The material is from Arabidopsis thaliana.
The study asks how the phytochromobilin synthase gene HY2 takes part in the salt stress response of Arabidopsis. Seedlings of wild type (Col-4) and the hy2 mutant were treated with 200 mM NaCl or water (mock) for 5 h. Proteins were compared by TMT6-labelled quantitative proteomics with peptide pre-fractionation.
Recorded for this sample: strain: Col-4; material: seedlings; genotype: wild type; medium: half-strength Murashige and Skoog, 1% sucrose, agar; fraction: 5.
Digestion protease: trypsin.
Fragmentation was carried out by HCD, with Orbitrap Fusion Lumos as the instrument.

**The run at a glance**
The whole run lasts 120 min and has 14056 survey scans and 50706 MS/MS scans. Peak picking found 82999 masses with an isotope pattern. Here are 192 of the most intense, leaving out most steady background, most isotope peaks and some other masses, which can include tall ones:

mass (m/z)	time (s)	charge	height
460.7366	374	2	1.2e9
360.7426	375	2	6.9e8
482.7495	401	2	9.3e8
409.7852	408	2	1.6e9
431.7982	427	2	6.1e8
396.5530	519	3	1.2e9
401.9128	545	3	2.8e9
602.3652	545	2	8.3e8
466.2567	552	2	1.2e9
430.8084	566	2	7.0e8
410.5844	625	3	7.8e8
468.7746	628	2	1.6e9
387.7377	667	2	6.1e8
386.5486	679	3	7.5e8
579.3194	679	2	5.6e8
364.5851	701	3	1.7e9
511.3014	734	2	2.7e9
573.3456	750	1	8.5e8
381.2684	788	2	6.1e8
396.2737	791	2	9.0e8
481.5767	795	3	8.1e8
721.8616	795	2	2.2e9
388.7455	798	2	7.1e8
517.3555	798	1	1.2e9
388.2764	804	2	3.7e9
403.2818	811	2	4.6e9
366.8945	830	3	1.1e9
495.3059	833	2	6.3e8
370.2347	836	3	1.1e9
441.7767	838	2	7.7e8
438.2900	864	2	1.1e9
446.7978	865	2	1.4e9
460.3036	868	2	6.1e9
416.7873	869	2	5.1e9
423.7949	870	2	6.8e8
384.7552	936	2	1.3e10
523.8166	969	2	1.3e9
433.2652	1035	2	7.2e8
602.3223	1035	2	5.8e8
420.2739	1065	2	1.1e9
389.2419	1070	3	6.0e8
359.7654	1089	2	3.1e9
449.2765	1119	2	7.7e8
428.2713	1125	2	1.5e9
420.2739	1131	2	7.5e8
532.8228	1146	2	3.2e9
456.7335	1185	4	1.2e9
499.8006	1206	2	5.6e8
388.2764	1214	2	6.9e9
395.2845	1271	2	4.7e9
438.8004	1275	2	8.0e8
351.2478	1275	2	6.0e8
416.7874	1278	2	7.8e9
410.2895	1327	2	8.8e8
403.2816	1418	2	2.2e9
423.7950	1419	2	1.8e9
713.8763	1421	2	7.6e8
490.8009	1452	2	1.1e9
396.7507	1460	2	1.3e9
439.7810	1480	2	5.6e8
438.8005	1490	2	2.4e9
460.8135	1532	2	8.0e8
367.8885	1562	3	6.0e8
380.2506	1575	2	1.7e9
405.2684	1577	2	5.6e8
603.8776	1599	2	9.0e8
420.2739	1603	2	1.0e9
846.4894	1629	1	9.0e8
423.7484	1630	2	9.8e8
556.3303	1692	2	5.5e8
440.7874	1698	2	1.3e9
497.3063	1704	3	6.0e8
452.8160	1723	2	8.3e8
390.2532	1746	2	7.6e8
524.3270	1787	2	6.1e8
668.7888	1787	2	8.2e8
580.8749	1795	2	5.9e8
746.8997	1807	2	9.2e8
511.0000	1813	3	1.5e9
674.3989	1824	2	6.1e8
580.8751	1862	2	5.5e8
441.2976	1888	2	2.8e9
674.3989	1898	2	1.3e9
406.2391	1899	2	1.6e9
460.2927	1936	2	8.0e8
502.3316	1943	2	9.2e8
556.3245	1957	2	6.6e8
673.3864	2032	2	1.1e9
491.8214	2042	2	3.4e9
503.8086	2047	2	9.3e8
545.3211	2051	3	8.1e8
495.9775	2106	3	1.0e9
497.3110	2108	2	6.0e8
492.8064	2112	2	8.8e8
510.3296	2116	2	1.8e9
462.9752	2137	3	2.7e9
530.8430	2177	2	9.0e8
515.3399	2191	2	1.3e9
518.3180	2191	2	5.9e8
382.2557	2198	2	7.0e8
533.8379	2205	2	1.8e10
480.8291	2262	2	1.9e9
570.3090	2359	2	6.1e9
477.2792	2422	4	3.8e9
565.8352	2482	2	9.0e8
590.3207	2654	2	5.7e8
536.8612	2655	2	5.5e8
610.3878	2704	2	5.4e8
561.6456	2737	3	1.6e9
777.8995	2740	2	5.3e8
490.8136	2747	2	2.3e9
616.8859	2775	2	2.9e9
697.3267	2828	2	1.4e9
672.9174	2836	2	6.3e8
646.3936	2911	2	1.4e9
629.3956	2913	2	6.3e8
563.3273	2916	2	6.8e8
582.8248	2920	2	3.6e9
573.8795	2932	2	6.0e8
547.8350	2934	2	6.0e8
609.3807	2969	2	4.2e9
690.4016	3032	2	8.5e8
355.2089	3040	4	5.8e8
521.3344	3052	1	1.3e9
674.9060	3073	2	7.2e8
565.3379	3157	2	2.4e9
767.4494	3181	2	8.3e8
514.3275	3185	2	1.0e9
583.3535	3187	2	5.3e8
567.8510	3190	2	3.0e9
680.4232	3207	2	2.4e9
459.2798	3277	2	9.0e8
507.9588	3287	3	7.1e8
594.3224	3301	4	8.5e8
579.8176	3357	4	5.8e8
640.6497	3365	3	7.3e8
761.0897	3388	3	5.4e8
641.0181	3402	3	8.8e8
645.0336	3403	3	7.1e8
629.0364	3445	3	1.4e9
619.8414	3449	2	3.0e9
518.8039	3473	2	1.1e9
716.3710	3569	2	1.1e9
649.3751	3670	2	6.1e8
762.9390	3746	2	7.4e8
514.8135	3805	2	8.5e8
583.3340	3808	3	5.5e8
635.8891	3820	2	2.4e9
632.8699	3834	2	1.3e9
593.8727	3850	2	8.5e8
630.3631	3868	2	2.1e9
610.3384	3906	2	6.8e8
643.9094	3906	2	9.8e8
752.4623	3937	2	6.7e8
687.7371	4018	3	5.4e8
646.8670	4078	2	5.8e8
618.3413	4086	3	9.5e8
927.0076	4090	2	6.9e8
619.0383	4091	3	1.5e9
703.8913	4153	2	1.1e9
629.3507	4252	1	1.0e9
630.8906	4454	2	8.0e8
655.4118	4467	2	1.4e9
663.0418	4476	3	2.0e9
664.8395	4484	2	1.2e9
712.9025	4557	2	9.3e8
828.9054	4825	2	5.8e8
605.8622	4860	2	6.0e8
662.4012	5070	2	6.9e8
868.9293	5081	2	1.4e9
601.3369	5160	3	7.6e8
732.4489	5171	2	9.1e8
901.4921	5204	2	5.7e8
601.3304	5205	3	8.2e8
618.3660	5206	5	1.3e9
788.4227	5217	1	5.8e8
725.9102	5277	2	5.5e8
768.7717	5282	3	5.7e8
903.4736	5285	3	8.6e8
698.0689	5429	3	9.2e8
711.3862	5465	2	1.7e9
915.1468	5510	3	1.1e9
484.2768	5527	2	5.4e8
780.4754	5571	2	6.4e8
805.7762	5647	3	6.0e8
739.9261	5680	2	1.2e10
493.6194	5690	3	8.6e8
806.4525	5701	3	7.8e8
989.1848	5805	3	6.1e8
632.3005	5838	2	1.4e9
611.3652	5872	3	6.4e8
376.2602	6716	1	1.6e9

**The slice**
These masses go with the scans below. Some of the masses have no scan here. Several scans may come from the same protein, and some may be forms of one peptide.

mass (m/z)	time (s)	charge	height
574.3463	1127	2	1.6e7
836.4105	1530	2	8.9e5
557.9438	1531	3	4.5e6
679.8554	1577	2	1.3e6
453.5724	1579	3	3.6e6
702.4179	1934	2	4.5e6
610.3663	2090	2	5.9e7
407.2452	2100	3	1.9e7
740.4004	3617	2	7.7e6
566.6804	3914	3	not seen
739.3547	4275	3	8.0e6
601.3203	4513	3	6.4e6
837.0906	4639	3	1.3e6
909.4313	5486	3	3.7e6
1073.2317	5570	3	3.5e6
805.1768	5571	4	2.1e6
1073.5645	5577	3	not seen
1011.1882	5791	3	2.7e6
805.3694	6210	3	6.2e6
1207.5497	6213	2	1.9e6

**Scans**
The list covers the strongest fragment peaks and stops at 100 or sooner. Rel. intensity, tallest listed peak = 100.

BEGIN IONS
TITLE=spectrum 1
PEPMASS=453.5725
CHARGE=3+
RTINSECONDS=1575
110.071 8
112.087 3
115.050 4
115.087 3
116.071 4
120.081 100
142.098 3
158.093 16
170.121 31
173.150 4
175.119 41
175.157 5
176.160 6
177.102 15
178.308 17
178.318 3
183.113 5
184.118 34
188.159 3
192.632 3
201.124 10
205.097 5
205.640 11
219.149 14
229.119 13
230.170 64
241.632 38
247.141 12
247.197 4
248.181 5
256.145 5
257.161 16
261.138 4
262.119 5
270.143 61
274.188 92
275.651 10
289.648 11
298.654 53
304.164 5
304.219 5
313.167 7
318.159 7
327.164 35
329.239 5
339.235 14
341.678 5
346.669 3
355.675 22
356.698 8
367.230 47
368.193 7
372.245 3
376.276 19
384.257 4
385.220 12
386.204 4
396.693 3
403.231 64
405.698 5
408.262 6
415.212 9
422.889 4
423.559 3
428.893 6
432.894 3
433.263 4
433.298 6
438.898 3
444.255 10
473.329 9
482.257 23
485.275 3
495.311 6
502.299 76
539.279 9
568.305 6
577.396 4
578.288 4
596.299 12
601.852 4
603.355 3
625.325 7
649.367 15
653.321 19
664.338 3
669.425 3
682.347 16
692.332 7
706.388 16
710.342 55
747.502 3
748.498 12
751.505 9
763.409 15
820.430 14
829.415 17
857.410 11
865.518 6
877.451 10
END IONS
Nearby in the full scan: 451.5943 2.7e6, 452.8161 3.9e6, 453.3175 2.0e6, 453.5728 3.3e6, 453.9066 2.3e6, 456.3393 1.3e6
Ions assigned: y1 +R 175.119 | y2 +V 274.188 | y3 +E 403.231 | y4 +V 502.299 | y5 +F 649.367 | y6 +G 706.388 | y7 +G 763.409 | y8 +G 820.430 | y9 +G 877.451 | b1 +[TMT6plex]-H 367.230 | b1^2+ 184.118 | b2 +D 482.257 | b2^2+ 241.632 | b3 +G 539.279 | b3^2+ 270.143 | b4 +G 596.299 | b4^2+ 298.654 | b5 +G 653.321 | b5^2+ 327.164 | b6 +G 710.342 | b6^2+ 355.675 | b7 +F 857.410 | y1-NH3 158.093 | y2-NH3 257.161 | y3-H2O 385.220 | y3-NH3 386.204 | y4-NH3 485.275 | b3-H2O^2+ 261.138 | b4-H2O 578.288 | b4-H2O^2+ 289.648 | b5-H2O^2+ 318.159 | b6-H2O 692.332 | b6-H2O^2+ 346.669 | a1 339.235 | a4 568.305 | a5 625.325 | a6 682.347 | a7 829.415 | internal GG 115.050 | internal GF-CO 177.102 | internal VE-CO 201.124 | internal GF 205.097 | internal VE 229.119 | internal GGF 262.119 | internal GFV 304.164 | immonium H 110.071 | immonium R-NH3 112.087 | immonium F 120.081 | cleaved tag 230.170
Assignment: [TMT6plex]-HDGGGGFVEVR
How sure: secure
Runners-up: -

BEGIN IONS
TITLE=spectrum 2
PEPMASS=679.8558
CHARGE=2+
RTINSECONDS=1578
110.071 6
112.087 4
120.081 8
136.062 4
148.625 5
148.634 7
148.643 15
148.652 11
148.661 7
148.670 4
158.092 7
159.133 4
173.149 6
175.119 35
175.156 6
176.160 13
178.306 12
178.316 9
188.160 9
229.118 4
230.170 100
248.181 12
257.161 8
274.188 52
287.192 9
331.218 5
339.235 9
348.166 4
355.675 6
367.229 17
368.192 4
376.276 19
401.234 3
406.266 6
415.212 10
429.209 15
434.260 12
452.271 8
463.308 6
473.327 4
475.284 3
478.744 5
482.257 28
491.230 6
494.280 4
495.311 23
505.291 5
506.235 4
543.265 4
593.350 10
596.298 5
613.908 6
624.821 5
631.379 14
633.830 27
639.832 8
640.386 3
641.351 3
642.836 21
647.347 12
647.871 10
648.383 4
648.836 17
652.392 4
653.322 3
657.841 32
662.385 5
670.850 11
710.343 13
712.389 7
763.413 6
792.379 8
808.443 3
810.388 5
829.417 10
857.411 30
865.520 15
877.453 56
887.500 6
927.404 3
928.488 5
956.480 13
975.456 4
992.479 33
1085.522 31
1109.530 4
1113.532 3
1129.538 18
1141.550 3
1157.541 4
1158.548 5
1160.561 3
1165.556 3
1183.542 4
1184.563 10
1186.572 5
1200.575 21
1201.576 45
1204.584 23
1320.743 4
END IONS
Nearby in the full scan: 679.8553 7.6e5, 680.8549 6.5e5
Same neutral mass as scan 1, in a different charge state and at about the same time. The peaks in common include that scan's b5, b6, b6^2+, b7, y1, y2, y7 and y9.
Ions assigned: y1 +R 175.119 | y2 +V 274.188 | y7 763.413 | y9 +GG 877.453 | y10 +D 992.479 | b1 +[TMT6plex]-H 367.229 | b2 +D 482.257 | b4 +GG 596.298 | b5 +G 653.322 | b6 +G 710.343 | b6^2+ 355.675 | b7 +F 857.411 | b7^2+ 429.209 | b8 +V 956.480 | b8^2+ 478.744 | b9 +E 1085.522 | b9^2+ 543.265 | y1-NH3 158.092 | y2-NH3 257.161 | y10-NH3 975.456 | a1 339.235 | a7 829.417 | a8 928.488 | precursor-H2O^2+ 670.850 | immonium H 110.071 | immonium R-NH3 112.087 | immonium F 120.081 | cleaved tag 230.170
Assignment: [TMT6plex]-HDGGGGFVEVR
How sure: secure
Runners-up: -

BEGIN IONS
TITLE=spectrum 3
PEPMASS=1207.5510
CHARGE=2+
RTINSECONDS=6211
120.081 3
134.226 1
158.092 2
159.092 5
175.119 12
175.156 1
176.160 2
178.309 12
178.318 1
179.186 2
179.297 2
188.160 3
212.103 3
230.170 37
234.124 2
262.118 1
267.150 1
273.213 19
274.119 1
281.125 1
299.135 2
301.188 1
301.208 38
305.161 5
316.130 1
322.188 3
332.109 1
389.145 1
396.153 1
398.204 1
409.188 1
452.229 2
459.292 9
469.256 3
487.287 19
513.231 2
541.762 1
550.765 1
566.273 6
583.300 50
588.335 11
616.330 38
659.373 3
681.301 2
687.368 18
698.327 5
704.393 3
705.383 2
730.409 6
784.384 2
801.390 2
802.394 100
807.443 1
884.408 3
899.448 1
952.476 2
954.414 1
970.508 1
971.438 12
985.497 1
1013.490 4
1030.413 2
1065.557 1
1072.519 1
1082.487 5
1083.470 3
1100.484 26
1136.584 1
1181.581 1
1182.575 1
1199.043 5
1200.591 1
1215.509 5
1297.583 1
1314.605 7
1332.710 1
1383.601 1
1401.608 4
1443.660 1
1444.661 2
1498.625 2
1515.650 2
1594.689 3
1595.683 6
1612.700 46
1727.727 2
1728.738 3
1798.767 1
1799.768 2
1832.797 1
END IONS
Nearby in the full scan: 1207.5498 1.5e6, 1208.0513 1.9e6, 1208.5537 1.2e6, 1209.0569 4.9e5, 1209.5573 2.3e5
Ions assigned: y1 +R 175.119 | y2 +F 322.188 | y3 +F 469.256 | y4 +N 583.300 | y5 +D 698.327 | y6 +W 884.408 | y7 +S 971.438 | y8 +E 1100.484 | y9 +D 1215.509 | y11 +SV 1401.608 | y12 +N 1515.650 | y13 +P 1612.700 | y14 +D 1727.727 | y15 +A 1798.767 | b1 +[TMT6plex]-A 301.208 | b2 +W 487.287 | b3 +E 616.330 | b4 +A 687.368 | b5 +D 802.394 | b6 +P 899.448 | b7 +N 1013.490 | b11 1443.660 | y1-NH3 158.092 | y2-NH3 305.161 | y3-NH3 452.229 | y4-NH3 566.273 | y5-NH3 681.301 | y7-NH3 954.414 | y11-H2O 1383.601 | y12-NH3 1498.625 | y13-H2O 1594.689 | y13-NH3 1595.683 | b5-H2O 784.384 | b9-H2O 1181.581 | b10-NH3 1297.583 | a1 273.213 | a2 459.292 | a3 588.335 | a4 659.373 | a7 985.497 | precursor-NH3^2+ 1199.043 | internal PN 212.103 | internal NF-CO 234.124 | internal NF 262.118 | internal SW 274.119 | internal PNS-H2O 281.125 | internal PNS 299.135 | internal WE 316.130 | internal DES 332.109 | internal SWD 389.145 | internal PNSV 398.204 | internal NFF 409.188 | internal PNSVD 513.231 | immonium F 120.081 | immonium W 159.092 | cleaved tag 230.170 | b9-H2O isotope 1182.575 | b11 isotope 1444.661 | y14 isotope 1728.738 | y15 isotope 1799.768
Assignment: [TMT6plex]-AWEADPNSVDESWDNFFR
How sure: secure
Runners-up: -

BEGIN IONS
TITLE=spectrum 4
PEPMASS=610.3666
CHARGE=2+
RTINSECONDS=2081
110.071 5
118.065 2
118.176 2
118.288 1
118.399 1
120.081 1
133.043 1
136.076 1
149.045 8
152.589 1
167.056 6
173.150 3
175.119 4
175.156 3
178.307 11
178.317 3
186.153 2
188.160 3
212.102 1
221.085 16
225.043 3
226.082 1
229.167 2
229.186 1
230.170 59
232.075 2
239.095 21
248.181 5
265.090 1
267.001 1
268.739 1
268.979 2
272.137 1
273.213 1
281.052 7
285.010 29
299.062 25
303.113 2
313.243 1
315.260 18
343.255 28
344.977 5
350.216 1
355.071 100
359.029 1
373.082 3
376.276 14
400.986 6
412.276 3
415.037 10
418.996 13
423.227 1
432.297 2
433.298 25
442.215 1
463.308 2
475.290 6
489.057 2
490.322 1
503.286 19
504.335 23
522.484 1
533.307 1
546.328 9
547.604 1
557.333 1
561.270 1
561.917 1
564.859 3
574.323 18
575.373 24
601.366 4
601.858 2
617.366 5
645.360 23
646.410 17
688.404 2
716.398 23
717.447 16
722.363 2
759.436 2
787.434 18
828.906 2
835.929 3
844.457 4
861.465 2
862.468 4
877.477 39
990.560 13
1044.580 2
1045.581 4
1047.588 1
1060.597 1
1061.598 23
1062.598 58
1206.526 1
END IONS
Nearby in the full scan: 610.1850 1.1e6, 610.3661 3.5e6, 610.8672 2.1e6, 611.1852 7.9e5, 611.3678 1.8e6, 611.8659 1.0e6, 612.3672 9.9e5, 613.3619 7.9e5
Ions assigned: y1 +K[TMT6plex] 376.276 | y2 +G 433.298 | y3 +A 504.335 | y4 +A 575.373 | y5 +A 646.410 | y6 +A 717.447 | y7 +C[Carbamidomethyl] 877.477 | b1 +[TMT6plex]-L 343.255 | b2 +C[Carbamidomethyl] 503.286 | b3 +A 574.323 | b4 +A 645.360 | b5 +A 716.398 | b6 +A 787.434 | b7 +G 844.457 | a1 315.260 | a2 475.290 | a3 546.328 | a4 617.366 | a5 688.404 | a6 759.436 | precursor-H2O^2+ 601.366 | precursor-NH3^2+ 601.858 | internal C[Carbamidomethyl]AA 303.113 | immonium C(cam) 133.043 | cleaved tag 230.170
Assignment: [TMT6plex]-LC[Carbamidomethyl]AAAAGK[TMT6plex]
How sure: secure
Runners-up: -

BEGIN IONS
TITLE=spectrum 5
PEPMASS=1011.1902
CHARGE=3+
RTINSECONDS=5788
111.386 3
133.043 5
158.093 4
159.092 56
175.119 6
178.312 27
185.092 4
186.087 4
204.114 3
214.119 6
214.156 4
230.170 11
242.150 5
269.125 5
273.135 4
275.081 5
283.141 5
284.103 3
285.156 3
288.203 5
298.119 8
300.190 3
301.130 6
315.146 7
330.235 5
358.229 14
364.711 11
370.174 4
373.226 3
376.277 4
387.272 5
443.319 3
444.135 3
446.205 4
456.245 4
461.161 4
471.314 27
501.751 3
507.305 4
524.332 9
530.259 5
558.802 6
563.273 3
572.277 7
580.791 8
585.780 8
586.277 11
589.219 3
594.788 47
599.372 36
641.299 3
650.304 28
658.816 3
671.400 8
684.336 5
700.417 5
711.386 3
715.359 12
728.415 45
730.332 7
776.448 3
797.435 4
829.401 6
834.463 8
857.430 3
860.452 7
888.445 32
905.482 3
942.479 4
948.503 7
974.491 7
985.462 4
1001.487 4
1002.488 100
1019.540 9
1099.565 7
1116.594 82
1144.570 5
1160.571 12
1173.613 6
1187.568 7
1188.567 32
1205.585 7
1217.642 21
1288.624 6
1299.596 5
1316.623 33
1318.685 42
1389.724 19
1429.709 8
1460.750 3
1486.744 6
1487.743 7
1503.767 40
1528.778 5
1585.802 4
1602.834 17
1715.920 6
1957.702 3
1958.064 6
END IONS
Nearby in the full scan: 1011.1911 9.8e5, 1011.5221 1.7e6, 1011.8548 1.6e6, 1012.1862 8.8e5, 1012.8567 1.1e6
Ions assigned: y1 +R 175.119 | y2 +L 288.203 | y3 +V 387.272 | y4 +H 524.332 | y5 +F 671.400 | y6 +Y 834.463 | y7 +N 948.503 | y8 +A 1019.540 | y9 +P 1116.594 | y9^2+ 558.802 | y10 +T 1217.642 | y11 +T 1318.685 | y12 +A 1389.724 | y13 +N 1503.767 | y14 +V 1602.834 | y15 +I 1715.920 | b1 +[TMT6plex]-Q 358.229 | b2 +I 471.314 | b3 +Q 599.372 | b4 +E 728.415 | b5 +C[Carbamidomethyl] 888.445 | b6 +N 1002.488 | b7 +W 1188.567 | b8 +Q 1316.623 | b9 +I 1429.709 | b10 +V 1528.778 | y1-NH3 158.093 | y4-NH3 507.305 | y9-NH3 1099.565 | y13-NH3 1486.744 | y14-NH3 1585.802 | b4-NH3 711.386 | b6-NH3 985.462 | b8-NH3 1299.596 | a1 330.235 | a2 443.319 | a4 700.417 | a5 860.452 | a6 974.491 | a7 1160.571 | a8 1288.624 | internal NA 186.087 | internal VN 214.119 | internal IQ-CO 214.156 | internal IQ 242.150 | internal NW-CO 273.135 | internal C[Carbamidomethyl]N 275.081 | internal PAN 283.141 | internal VNA 285.156 | internal NW 301.130 | internal WQ 315.146 | internal PANY 446.205 | internal C[Carbamidomethyl]NW 461.161 | internal C[Carbamidomethyl]NWQ 589.219 | internal PANYFH 730.332 | immonium C(cam) 133.043 | immonium W 159.092 | cleaved tag 230.170 | y13-NH3 isotope 1487.743
Assignment: [TMT6plex]-QIQEC[Carbamidomethyl]NWQIVNATTPANYFHVLR
How sure: secure
Runners-up: -

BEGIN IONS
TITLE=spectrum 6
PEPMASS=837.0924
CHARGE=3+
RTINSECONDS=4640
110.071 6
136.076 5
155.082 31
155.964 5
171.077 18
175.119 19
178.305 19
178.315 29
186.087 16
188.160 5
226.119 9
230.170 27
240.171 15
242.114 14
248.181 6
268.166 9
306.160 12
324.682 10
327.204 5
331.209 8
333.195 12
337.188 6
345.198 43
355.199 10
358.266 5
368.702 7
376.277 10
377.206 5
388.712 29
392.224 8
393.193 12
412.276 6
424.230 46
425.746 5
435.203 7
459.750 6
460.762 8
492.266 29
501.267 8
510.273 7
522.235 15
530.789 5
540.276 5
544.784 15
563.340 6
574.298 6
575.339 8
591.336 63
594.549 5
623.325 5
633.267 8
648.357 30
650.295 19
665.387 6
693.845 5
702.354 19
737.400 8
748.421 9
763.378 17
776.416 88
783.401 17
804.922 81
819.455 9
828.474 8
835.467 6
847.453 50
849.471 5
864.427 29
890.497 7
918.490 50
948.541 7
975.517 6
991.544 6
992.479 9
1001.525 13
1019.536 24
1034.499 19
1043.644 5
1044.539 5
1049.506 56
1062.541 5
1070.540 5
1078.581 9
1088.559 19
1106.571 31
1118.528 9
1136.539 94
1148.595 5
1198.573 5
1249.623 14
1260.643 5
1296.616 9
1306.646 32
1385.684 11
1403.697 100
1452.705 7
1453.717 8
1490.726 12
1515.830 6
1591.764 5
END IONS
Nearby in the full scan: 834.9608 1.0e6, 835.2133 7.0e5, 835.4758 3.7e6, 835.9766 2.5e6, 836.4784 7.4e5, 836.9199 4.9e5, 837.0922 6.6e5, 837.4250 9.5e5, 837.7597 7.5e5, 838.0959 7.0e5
Ions assigned: y1 +R 175.119 | y2 +M 306.160 | y3 +S 393.193 | y4 +E 522.235 | y5 +Q 650.295 | y6 +I 763.378 | y7 +T 864.427 | y8 +Q 992.479 | y9 +G 1049.506 | y10 +S 1136.539 | y11 +I 1249.623 | y12 +G 1306.646 | y13 +P 1403.697 | y13^2+ 702.354 | y14 +S 1490.726 | b1 +[TMT6plex]-N[Deamidated] 345.198 | b2 +F 492.266 | b3 +V 591.336 | b4 +G 648.357 | b5 +Q 776.416 | b6 +A 847.453 | b7 +A 918.490 | b8 +T 1019.536 | b9 +S 1106.571 | b11 +PG 1260.643 | y5-NH3 633.267 | y10-H2O 1118.528 | y13-H2O 1385.684 | y13-NH3^2+ 693.845 | b8-H2O 1001.525 | b9-H2O 1088.559 | a3 563.340 | a5 748.421 | a6 819.455 | a7 890.497 | a8 991.544 | a9 1078.581 | internal PG 155.082 | internal GQ 186.087 | internal SPG 242.114 | internal PGI 268.166 | internal SPGI 355.199 | internal PGISGQ 540.276 | cleaved tag 230.170
Assignment: [TMT6plex]-N[Deamidated]FVGQAATSPGISGQTIQESMR
How sure: secure
Runners-up: -

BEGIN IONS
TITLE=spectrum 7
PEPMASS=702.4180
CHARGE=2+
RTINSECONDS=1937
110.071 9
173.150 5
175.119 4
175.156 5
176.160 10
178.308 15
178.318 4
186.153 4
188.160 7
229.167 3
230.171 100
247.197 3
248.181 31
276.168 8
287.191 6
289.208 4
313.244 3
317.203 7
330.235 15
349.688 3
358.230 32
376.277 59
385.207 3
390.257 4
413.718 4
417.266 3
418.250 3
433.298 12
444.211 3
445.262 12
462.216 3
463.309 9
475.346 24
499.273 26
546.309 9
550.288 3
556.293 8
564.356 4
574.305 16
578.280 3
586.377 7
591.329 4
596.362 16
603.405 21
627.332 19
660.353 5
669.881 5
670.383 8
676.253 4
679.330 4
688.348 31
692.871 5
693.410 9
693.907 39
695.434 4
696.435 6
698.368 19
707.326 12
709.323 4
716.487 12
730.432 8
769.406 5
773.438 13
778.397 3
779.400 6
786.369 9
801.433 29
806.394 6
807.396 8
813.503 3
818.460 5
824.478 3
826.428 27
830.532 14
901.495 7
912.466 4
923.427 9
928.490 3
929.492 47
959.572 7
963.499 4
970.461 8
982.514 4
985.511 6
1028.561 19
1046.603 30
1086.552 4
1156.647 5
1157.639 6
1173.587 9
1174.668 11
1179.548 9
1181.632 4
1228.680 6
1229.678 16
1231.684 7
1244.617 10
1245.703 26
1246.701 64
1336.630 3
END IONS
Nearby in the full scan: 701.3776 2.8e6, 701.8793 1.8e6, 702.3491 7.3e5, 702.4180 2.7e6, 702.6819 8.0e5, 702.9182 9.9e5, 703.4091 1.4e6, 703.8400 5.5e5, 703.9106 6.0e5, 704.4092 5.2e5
Ions assigned: y1 +K[TMT6plex] 376.277 | y2 +V 475.346 | y3 +Q 603.405 | y4 +L 716.487 | y5 +N 830.532 | y6 +E 959.572 | y7 +S 1046.603 | b1 +[TMT6plex]-Q 358.230 | b2 +S 445.262 | b3 +E 574.305 | b4 +N 688.348 | b5 +L 801.433 | b6 +Q 929.492 | b7 +V 1028.561 | y3-NH3 586.377 | y5-NH3 813.503 | b3-H2O 556.293 | b6-NH3 912.466 | a1 330.235 | a2 417.266 | a3 546.309 | a4 660.353 | a5 773.438 | a6 901.495 | precursor-H2O^2+ 693.410 | precursor-NH3^2+ 693.907 | internal SENL 444.211 | cleaved tag 230.171
Assignment: [TMT6plex]-QSENLQVK[TMT6plex]
How sure: secure
Runners-up: -

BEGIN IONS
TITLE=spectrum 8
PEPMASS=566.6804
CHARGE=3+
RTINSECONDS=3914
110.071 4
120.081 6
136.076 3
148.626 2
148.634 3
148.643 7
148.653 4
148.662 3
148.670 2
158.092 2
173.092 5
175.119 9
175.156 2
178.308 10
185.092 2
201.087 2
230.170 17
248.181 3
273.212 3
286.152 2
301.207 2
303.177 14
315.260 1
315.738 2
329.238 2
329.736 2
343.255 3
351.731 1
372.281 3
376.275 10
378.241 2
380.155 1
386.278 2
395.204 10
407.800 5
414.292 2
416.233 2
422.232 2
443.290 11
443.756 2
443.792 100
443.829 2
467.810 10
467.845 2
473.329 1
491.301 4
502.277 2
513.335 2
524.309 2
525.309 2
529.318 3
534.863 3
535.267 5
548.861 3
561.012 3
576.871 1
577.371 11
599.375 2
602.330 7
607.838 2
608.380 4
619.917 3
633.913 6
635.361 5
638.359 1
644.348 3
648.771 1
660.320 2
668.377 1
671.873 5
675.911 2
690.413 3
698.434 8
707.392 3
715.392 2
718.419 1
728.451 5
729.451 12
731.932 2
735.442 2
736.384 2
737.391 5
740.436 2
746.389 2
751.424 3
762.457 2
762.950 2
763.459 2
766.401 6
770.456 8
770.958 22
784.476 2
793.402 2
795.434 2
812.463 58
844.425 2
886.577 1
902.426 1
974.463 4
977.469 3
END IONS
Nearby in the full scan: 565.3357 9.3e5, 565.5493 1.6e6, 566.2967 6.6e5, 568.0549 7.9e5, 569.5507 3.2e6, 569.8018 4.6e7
Ions assigned: y1 +R 175.119 | y2 +Q 303.177 | y5 +GLE 602.330 | y7 +PL 812.463 | b1 +[TMT6plex]-A 301.207 | b2^2+ +K[TMT6plex] 329.736 | b3^2+ +L 386.278 | b4 +D 886.577 | b4^2+ 443.792 | b6^2+ +PL 548.861 | b7^2+ +G 577.371 | b8^2+ +L 633.913 | b9^2+ +E 698.434 | b10^2+ +Q 762.457 | y1-NH3 158.092 | y2-NH3 286.152 | y7-NH3 795.434 | y10-H2O^2+ 690.413 | a1 273.212 | precursor-NH3^3+ 561.012 | cleaved tag 230.170
Assignment: [TMT6plex]-AK[TMT6plex]LDPLGLEQR
How sure: secure
Runners-up: -

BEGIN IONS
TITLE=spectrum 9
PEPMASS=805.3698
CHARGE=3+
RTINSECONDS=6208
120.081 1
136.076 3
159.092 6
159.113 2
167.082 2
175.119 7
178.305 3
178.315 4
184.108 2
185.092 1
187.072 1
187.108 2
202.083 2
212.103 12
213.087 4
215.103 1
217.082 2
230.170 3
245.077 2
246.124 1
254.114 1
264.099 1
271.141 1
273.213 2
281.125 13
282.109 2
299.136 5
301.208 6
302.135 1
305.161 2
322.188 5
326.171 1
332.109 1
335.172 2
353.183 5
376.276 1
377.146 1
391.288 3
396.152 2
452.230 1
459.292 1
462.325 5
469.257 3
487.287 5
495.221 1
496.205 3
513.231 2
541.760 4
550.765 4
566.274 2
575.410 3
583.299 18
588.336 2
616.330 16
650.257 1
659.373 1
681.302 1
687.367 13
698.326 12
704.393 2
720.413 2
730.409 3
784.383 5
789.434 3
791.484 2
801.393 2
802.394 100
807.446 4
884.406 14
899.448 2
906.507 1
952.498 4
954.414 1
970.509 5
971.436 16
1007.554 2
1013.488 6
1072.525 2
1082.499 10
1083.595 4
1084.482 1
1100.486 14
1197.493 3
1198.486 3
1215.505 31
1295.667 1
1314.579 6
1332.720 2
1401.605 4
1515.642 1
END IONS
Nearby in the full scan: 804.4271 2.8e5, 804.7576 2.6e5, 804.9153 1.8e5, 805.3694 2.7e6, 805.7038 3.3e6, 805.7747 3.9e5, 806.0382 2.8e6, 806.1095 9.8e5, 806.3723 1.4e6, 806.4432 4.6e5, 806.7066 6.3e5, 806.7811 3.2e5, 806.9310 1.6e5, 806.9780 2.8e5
The same neutral mass as scan 3, in a different charge state and at about the same time. The peaks in common include that scan's y4, y5, y6, y7, y8, y9, y11 and y12.
Ions assigned: y1 +R 175.119 | y2 +F 322.188 | y3 +F 469.257 | y4 +N 583.299 | y5 +D 698.326 | y6 +W 884.406 | y7 +S 971.436 | y8 +E 1100.486 | y9 +D 1215.505 | y10 +V 1314.579 | y11 +S 1401.605 | y12 +N 1515.642 | b1 +[TMT6plex]-A 301.208 | b2 +W 487.287 | b3 +E 616.330 | b4 +A 687.367 | b5 +D 802.394 | b6 +P 899.448 | b7 +N 1013.488 | y2-NH3 305.161 | y3-NH3 452.230 | y4-NH3 566.274 | y5-NH3 681.302 | y7-NH3 954.414 | y9-H2O 1197.493 | y9-NH3 1198.486 | b5-H2O 784.383 | a1 273.213 | a2 459.292 | a3 588.336 | a4 659.373 | internal SV-CO 159.113 | internal PN-CO 184.108 | internal DP-CO 185.092 | internal AD 187.072 | internal SV 187.108 | internal NS 202.083 | internal PN 212.103 | internal DP 213.087 | internal VD 215.103 | internal ES 217.082 | internal DE 245.077 | internal PNS-H2O 281.125 | internal PNS 299.136 | internal SVD 302.135 | internal DES 332.109 | internal DNF 377.146 | internal PNSVD 513.231 | immonium F 120.081 | immonium W 159.092 | cleaved tag 230.170
Assignment: [TMT6plex]-AWEADPNSVDESWDNFFR
How sure: secure
Runners-up: -

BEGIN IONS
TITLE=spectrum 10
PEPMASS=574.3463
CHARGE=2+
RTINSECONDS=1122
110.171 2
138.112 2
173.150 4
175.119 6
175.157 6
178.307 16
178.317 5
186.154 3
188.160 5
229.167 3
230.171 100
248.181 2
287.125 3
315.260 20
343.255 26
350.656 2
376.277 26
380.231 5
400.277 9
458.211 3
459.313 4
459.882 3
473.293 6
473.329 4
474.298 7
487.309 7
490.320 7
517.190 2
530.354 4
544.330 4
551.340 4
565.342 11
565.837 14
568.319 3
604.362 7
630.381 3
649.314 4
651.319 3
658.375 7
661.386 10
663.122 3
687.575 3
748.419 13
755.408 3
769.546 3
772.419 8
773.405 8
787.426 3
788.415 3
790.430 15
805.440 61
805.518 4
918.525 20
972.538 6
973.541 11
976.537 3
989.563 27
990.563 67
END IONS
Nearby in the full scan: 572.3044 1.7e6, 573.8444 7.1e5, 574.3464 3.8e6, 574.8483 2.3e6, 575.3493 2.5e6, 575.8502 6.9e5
Ions assigned: y1 +K[TMT6plex] 376.277 | y2 +N 490.320 | y3 +N 604.362 | y4 +G 661.386 | y5 +S 748.419 | y6 +G 805.440 | b1 +[TMT6plex]-I 343.255 | b2 +G 400.277 | b3 +S 487.309 | b4 +G 544.330 | b5 +N 658.375 | b6 +N 772.419 | y2-NH3 473.293 | y6-H2O 787.426 | y6-NH3 788.415 | a1 315.260 | a3 459.313 | a5 630.381 | precursor-H2O^2+ 565.342 | precursor-NH3^2+ 565.837 | cleaved tag 230.171
Assignment: [TMT6plex]-IGSGNNK[TMT6plex]
How sure: secure
Runners-up: -

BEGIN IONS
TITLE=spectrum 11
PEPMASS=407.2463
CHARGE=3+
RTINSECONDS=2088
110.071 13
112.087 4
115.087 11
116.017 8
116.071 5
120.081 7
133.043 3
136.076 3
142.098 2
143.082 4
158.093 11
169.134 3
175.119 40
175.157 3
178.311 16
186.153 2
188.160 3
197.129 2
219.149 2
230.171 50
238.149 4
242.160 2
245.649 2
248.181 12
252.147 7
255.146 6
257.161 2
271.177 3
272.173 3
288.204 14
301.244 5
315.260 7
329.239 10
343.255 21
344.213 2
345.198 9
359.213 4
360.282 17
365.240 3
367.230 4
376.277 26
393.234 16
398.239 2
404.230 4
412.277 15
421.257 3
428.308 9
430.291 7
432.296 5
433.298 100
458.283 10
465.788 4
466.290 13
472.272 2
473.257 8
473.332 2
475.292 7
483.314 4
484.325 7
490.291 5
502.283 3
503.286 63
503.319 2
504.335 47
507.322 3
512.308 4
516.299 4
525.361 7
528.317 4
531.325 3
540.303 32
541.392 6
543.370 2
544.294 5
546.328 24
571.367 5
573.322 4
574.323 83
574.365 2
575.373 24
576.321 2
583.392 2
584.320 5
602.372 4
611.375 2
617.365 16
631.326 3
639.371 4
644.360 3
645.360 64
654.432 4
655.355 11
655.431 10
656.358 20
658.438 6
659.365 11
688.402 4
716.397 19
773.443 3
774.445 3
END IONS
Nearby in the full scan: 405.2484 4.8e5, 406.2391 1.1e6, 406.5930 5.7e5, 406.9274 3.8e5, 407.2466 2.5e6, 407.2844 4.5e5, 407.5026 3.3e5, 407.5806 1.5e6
The same neutral mass as scan 4, in a different charge state and at about the same time. Recurring here: scan 4's b2, b3, b4, b5, y1, y2, y3 and y4.
Ions assigned: y1 +K[TMT6plex] 376.277 | y2 +G 433.298 | y3 +A 504.335 | y4 +A 575.373 | b1 +[TMT6plex]-L 343.255 | b2 +C[Carbamidomethyl] 503.286 | b3 +A 574.323 | b4 +A 645.360 | b5 +A 716.397 | a1 315.260 | a2 475.292 | a3 546.328 | a4 617.365 | a5 688.402 | internal AA-CO 115.087 | internal AA 143.082 | immonium C(cam) 133.043 | cleaved tag 230.171
Assignment: [TMT6plex]-LC[Carbamidomethyl]AAAAGK[TMT6plex]
How sure: secure
Runners-up: -

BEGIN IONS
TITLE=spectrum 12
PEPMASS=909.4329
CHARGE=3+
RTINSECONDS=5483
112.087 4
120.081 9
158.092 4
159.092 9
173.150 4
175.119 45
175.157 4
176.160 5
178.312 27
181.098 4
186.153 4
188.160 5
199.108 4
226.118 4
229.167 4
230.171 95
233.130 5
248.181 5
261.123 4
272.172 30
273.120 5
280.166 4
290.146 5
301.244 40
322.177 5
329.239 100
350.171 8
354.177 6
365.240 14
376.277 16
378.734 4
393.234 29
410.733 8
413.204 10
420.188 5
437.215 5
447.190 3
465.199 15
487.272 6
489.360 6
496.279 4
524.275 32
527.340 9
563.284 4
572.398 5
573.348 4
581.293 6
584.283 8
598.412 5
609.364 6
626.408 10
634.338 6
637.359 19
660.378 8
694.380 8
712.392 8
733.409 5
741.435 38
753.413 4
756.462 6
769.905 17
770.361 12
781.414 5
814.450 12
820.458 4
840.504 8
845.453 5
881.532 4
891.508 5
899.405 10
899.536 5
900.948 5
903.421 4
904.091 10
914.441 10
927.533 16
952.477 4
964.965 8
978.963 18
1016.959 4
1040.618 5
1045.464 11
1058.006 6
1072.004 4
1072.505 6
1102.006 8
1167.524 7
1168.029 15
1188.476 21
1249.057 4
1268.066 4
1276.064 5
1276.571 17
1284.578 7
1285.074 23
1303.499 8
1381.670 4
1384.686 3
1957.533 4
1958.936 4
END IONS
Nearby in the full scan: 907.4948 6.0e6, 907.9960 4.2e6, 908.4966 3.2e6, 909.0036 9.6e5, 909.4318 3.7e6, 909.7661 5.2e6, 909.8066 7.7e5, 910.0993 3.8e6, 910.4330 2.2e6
Ions assigned: y1 +R 175.119 | y2 +D 290.146 | y3 +F 437.215 | y4 +F 584.283 | y5 +W 770.361 | y6 +E 899.405 | y8 +C[Carbamidomethyl]E 1188.476 | y9 +D 1303.499 | y14^2+ 1016.959 | y15^2+ +G 1045.464 | y16^2+ +I 1102.006 | y17^2+ +M 1167.524 | b1 +[TMT6plex]-Y 393.234 | b2 +M 524.275 | b3 +I 637.359 | b4 +G 694.380 | b5 +S 781.414 | b7 +GN 952.477 | b9^2+ +NK[TMT6plex] 712.392 | b10^2+ +D 769.905 | b12^2+ +C[Carbamidomethyl]E 914.441 | b13^2+ +E 978.963 | b14^2+ +W 1072.004 | y1-NH3 158.092 | y2-NH3 273.120 | y3-NH3 420.188 | b17-NH3^2+ 1268.066 | a1 365.240 | a2 496.279 | a3 609.364 | a5 753.413 | precursor-H2O^3+ 903.421 | immonium R-NH3 112.087 | immonium F 120.081 | immonium W 159.092 | cleaved tag 230.171 | b14^2+ isotope 1072.505 | y17^2+ isotope 1168.029
Assignment: [TMT6plex]-YMIGSGNNK[TMT6plex]DC[Carbamidomethyl]EEWFFDR
How sure: secure
Runners-up: -

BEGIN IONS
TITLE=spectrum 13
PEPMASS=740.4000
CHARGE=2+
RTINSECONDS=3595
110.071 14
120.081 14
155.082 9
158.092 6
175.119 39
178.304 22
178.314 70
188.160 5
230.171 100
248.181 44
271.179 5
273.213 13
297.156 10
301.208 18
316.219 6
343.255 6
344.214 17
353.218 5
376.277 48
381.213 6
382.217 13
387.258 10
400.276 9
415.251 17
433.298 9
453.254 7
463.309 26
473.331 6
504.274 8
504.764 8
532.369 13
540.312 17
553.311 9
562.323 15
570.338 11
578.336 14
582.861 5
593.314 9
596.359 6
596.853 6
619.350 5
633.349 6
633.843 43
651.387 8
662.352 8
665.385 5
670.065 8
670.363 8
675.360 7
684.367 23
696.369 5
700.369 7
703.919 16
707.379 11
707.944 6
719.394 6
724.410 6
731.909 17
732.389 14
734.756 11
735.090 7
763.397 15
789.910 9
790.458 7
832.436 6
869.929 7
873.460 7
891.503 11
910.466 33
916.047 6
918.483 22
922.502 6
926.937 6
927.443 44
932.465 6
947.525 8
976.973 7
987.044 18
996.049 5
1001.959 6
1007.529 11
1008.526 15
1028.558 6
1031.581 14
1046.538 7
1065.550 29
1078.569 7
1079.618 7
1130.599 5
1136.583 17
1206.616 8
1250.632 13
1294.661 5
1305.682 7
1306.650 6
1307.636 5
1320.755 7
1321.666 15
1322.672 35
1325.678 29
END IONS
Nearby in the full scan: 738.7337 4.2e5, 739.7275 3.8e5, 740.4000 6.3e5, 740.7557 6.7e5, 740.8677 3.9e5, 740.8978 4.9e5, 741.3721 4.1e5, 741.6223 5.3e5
Ions assigned: y1 +R 175.119 | y5 570.338 | y9 918.483 | y10 +F 1065.550 | y11 +A 1136.583 | b1 +[TMT6plex]-N 344.214 | b2 +A 415.251 | b3 +F 562.323 | b6 +GGS 763.397 | b7 +F 910.466 | b8 +P 1007.529 | b10 +AQ 1206.616 | b11 +V 1305.682 | y1-NH3 158.092 | y5-NH3 553.311 | a1 316.219 | a2 387.258 | internal PAQ 297.156 | immonium F 120.081 | cleaved tag 230.171
Assignment: [TMT6plex]-NAFGGSFPAQVR
How sure: secure
Runners-up: -

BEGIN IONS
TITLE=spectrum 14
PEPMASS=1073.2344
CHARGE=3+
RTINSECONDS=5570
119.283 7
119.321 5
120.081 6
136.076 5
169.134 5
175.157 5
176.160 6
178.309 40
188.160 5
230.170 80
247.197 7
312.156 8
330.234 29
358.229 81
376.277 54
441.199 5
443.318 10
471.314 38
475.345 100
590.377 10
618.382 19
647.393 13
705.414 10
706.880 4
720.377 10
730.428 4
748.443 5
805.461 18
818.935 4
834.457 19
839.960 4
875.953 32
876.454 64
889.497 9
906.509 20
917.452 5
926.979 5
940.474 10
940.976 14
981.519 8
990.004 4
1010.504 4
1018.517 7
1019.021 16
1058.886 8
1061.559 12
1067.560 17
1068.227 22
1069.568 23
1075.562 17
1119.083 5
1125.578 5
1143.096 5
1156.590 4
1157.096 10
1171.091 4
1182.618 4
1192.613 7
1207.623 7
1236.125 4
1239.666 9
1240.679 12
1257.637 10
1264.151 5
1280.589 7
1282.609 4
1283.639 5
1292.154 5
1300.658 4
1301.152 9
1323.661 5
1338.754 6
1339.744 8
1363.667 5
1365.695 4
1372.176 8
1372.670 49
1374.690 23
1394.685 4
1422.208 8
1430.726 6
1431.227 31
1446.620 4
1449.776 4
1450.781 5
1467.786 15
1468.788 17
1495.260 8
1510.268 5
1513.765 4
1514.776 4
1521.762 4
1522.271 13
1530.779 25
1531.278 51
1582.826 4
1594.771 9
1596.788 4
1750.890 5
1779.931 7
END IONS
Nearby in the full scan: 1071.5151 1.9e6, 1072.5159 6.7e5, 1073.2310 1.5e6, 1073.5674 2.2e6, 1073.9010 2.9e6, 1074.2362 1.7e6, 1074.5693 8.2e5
Ions assigned: y1 +K[TMT6plex] 376.277 | y2 +V 475.345 | y3 +D 590.377 | y4 +G 647.393 | y5 +T 748.443 | y6 +G 805.461 | y7 +T 906.509 | y8 +Y 1069.568 | y10 +GL 1239.666 | y11 +V 1338.754 | y12 +E 1467.786 | y13 +D 1582.826 | y19^2+ 1075.562 | y20^2+ +S 1119.083 | y21^2+ +F 1192.613 | y23^2+ +SE 1300.658 | y25^2+ +IF 1430.726 | b1 +[TMT6plex]-Q 358.229 | b2 +I 471.314 | b3 +F 618.382 | b4 +S 705.414 | b5 +E 834.457 | b6 +F 981.519 | b8 +SG 1125.578 | b10 +GT 1283.639 | b11^2+ +R 720.377 | b14 +PVD 1750.890 | b14^2+ 875.953 | b15^2+ +E 940.474 | b16^2+ +V 990.004 | b17^2+ +G 1018.517 | b19^2+ +LY 1156.590 | b24^2+ 1372.176 | y5-H2O 730.428 | y12-H2O 1449.776 | y23-NH3^2+ 1292.154 | y25-NH3^2+ 1422.208 | b24-NH3^2+ 1363.667 | a1 330.234 | a2 443.318 | precursor-NH3^3+ 1067.560 | internal PVD 312.156 | internal PVDE 441.199 | immonium F 120.081 | immonium Y 136.076 | cleaved tag 230.170 | b14^2+ isotope 876.454 | b15^2+ isotope 940.976 | b19^2+ isotope 1157.096 | y10 isotope 1240.679 | y23^2+ isotope 1301.152 | y12-H2O isotope 1450.781 | y12 isotope 1468.788
Assignment: [TMT6plex]-QIFSEFSGGTRPVDEVGLYTGTGDVK[TMT6plex]
How sure: secure
Runners-up: -

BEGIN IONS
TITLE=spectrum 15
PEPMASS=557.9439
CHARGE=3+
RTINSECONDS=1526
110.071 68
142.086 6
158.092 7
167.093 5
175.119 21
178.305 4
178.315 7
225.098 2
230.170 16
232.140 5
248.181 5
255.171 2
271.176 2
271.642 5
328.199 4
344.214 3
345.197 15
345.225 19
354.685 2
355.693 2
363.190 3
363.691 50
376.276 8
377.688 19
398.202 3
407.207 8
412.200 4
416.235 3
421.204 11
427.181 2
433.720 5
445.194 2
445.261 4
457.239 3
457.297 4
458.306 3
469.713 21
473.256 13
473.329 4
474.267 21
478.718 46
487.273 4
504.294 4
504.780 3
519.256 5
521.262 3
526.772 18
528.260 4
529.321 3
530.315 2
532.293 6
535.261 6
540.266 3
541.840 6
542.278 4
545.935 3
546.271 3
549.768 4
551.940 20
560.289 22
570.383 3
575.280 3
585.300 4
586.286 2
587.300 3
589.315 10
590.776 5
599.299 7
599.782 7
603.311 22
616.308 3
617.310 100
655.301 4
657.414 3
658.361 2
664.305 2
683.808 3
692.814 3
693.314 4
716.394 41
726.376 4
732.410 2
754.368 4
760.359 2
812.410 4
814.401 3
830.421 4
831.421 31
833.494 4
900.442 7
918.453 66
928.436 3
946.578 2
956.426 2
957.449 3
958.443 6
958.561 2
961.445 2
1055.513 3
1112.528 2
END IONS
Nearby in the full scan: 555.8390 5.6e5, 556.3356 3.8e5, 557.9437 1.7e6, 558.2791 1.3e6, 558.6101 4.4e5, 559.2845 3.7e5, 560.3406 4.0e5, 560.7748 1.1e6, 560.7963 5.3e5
Ions assigned: y1 +R 175.119 | y3 +GI 345.225 | y4 +E 474.267 | y5 +E 603.311 | y6 +L 716.394 | y7 +D 831.421 | y8 +S 918.453 | y9 +H 1055.513 | y9^2+ 528.260 | y10 +G 1112.528 | b1 +[TMT6plex]-D 345.197 | b2 +Q 473.256 | b3 +S 560.289 | b4 +G 617.310 | b5 +H 754.368 | b5^2+ 377.688 | b6^2+ +S 421.204 | b7 +D 956.426 | b7^2+ 478.718 | b8^2+ +L 535.261 | b9^2+ +E 599.782 | b10^2+ +E 664.305 | b11^2+ +G 692.814 | y1-NH3 158.092 | y2-NH3 271.176 | y3-NH3 328.199 | y4-NH3 457.239 | y5-H2O 585.300 | y5-NH3 586.286 | y7-NH3 814.401 | y7-H2O^2+ 407.207 | y8-H2O 900.442 | y9-H2O^2+ 519.256 | b3-H2O 542.278 | b4-H2O 599.299 | b6-H2O^2+ 412.200 | b7-H2O^2+ 469.713 | b9-H2O^2+ 590.776 | b10-H2O^2+ 655.301 | b11-H2O^2+ 683.808 | a2 445.261 | a3 532.293 | a4 589.315 | a5 726.376 | a7 928.436 | precursor-H2O^3+ 551.940 | internal HS 225.098 | internal SDLE 445.194 | immonium H 110.071 | cleaved tag 230.170 | b11^2+ isotope 693.314
Assignment: [TMT6plex]-DQSGHSDLEEGIR
How sure: secure
Runners-up: -

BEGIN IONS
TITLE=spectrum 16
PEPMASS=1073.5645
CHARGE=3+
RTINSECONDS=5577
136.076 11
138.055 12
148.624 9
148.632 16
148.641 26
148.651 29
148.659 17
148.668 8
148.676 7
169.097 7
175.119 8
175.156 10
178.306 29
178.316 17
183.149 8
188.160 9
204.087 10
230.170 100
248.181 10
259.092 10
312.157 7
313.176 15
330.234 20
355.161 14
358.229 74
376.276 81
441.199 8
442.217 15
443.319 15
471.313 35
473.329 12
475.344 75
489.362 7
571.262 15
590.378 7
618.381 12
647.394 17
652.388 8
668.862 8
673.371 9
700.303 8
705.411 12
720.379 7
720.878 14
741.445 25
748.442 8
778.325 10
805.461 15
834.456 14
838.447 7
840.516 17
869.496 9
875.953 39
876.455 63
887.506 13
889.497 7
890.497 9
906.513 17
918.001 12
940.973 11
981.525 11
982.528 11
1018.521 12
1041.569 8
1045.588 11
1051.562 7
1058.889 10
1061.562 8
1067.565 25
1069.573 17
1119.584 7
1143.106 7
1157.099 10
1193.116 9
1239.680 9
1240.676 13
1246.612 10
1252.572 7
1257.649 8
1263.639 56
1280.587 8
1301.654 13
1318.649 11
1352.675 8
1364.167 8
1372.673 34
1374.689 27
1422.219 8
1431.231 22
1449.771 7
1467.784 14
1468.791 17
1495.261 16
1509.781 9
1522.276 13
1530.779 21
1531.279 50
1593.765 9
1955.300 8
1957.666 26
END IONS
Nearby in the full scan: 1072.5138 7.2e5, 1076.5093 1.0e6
Ions assigned: -
Assignment: none found

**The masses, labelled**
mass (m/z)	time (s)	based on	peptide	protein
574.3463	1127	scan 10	[TMT6plex]-IGSGNNK[TMT6plex]	CSP41A
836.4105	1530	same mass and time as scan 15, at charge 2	[TMT6plex]-DQSGHSDLEEGIR	a variant or close relative of 2-oxoglutarate dehydrogenase, mitochondrial (F4IWV2)
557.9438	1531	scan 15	[TMT6plex]-DQSGHSDLEEGIR	a variant or close relative of 2-oxoglutarate dehydrogenase, mitochondrial (F4IWV2)
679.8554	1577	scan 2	[TMT6plex]-HDGGGGFVEVR	VPS39
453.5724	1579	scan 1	[TMT6plex]-HDGGGGFVEVR	VPS39
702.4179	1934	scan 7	[TMT6plex]-QSENLQVK[TMT6plex]	VPS39
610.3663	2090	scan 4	[TMT6plex]-LC[Carbamidomethyl]AAAAGK[TMT6plex]	CSP41A
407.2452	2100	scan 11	[TMT6plex]-LC[Carbamidomethyl]AAAAGK[TMT6plex]	CSP41A
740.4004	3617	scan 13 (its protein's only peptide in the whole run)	[TMT6plex]-NAFGGSFPAQVR	DCD (Development and Cell Death) domain protein (F4IUS3) (rests on one peptide)
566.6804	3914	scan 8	[TMT6plex]-AK[TMT6plex]LDPLGLEQR	2-oxoglutarate dehydrogenase, mitochondrial (F4IWV2)
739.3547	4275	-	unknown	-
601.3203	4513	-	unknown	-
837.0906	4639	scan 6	[TMT6plex]-N[Deamidated]FVGQAATSPGISGQTIQESMR	2-oxoglutarate dehydrogenase, mitochondrial (F4IWV2)
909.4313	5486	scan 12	[TMT6plex]-YMIGSGNNK[TMT6plex]DC[Carbamidomethyl]EEWFFDR	CSP41A
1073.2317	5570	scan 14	[TMT6plex]-QIFSEFSGGTRPVDEVGLYTGTGDVK[TMT6plex]	a variant or close relative of 2-oxoglutarate dehydrogenase, mitochondrial (F4IWV2)
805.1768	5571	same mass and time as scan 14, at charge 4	[TMT6plex]-QIFSEFSGGTRPVDEVGLYTGTGDVK[TMT6plex]	a variant or close relative of 2-oxoglutarate dehydrogenase, mitochondrial (F4IWV2)
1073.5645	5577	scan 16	unknown	-
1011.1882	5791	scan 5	[TMT6plex]-QIQEC[Carbamidomethyl]NWQIVNATTPANYFHVLR	2-oxoglutarate dehydrogenase, mitochondrial (F4IWV2)
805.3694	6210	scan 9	[TMT6plex]-AWEADPNSVDESWDNFFR	2-oxoglutarate dehydrogenase, mitochondrial (F4IWV2)
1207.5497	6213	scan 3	[TMT6plex]-AWEADPNSVDESWDNFFR	2-oxoglutarate dehydrogenase, mitochondrial (F4IWV2)

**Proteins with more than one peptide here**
- Scans 1, 2 and 7: 2 peptides of Vacuolar sorting protein 39 (VPS39, Q8L5Y0). These scans cover residues 137-147 and 929-936 of its 1000 residues.
- Scans 3, 5, 6, 8, 9, 14 and 15: 6 peptides of 2-oxoglutarate dehydrogenase, mitochondrial (At3g55410, F4IWV2) or of its close relatives.
- Scans 4, 10, 11 and 12: 3 peptides of Chloroplast stem-loop binding protein of 41 kDa a, chloroplastic (CSP41A, Q9LYA9). These scans cover residues 237-254 and 314-321 of its 406 residues.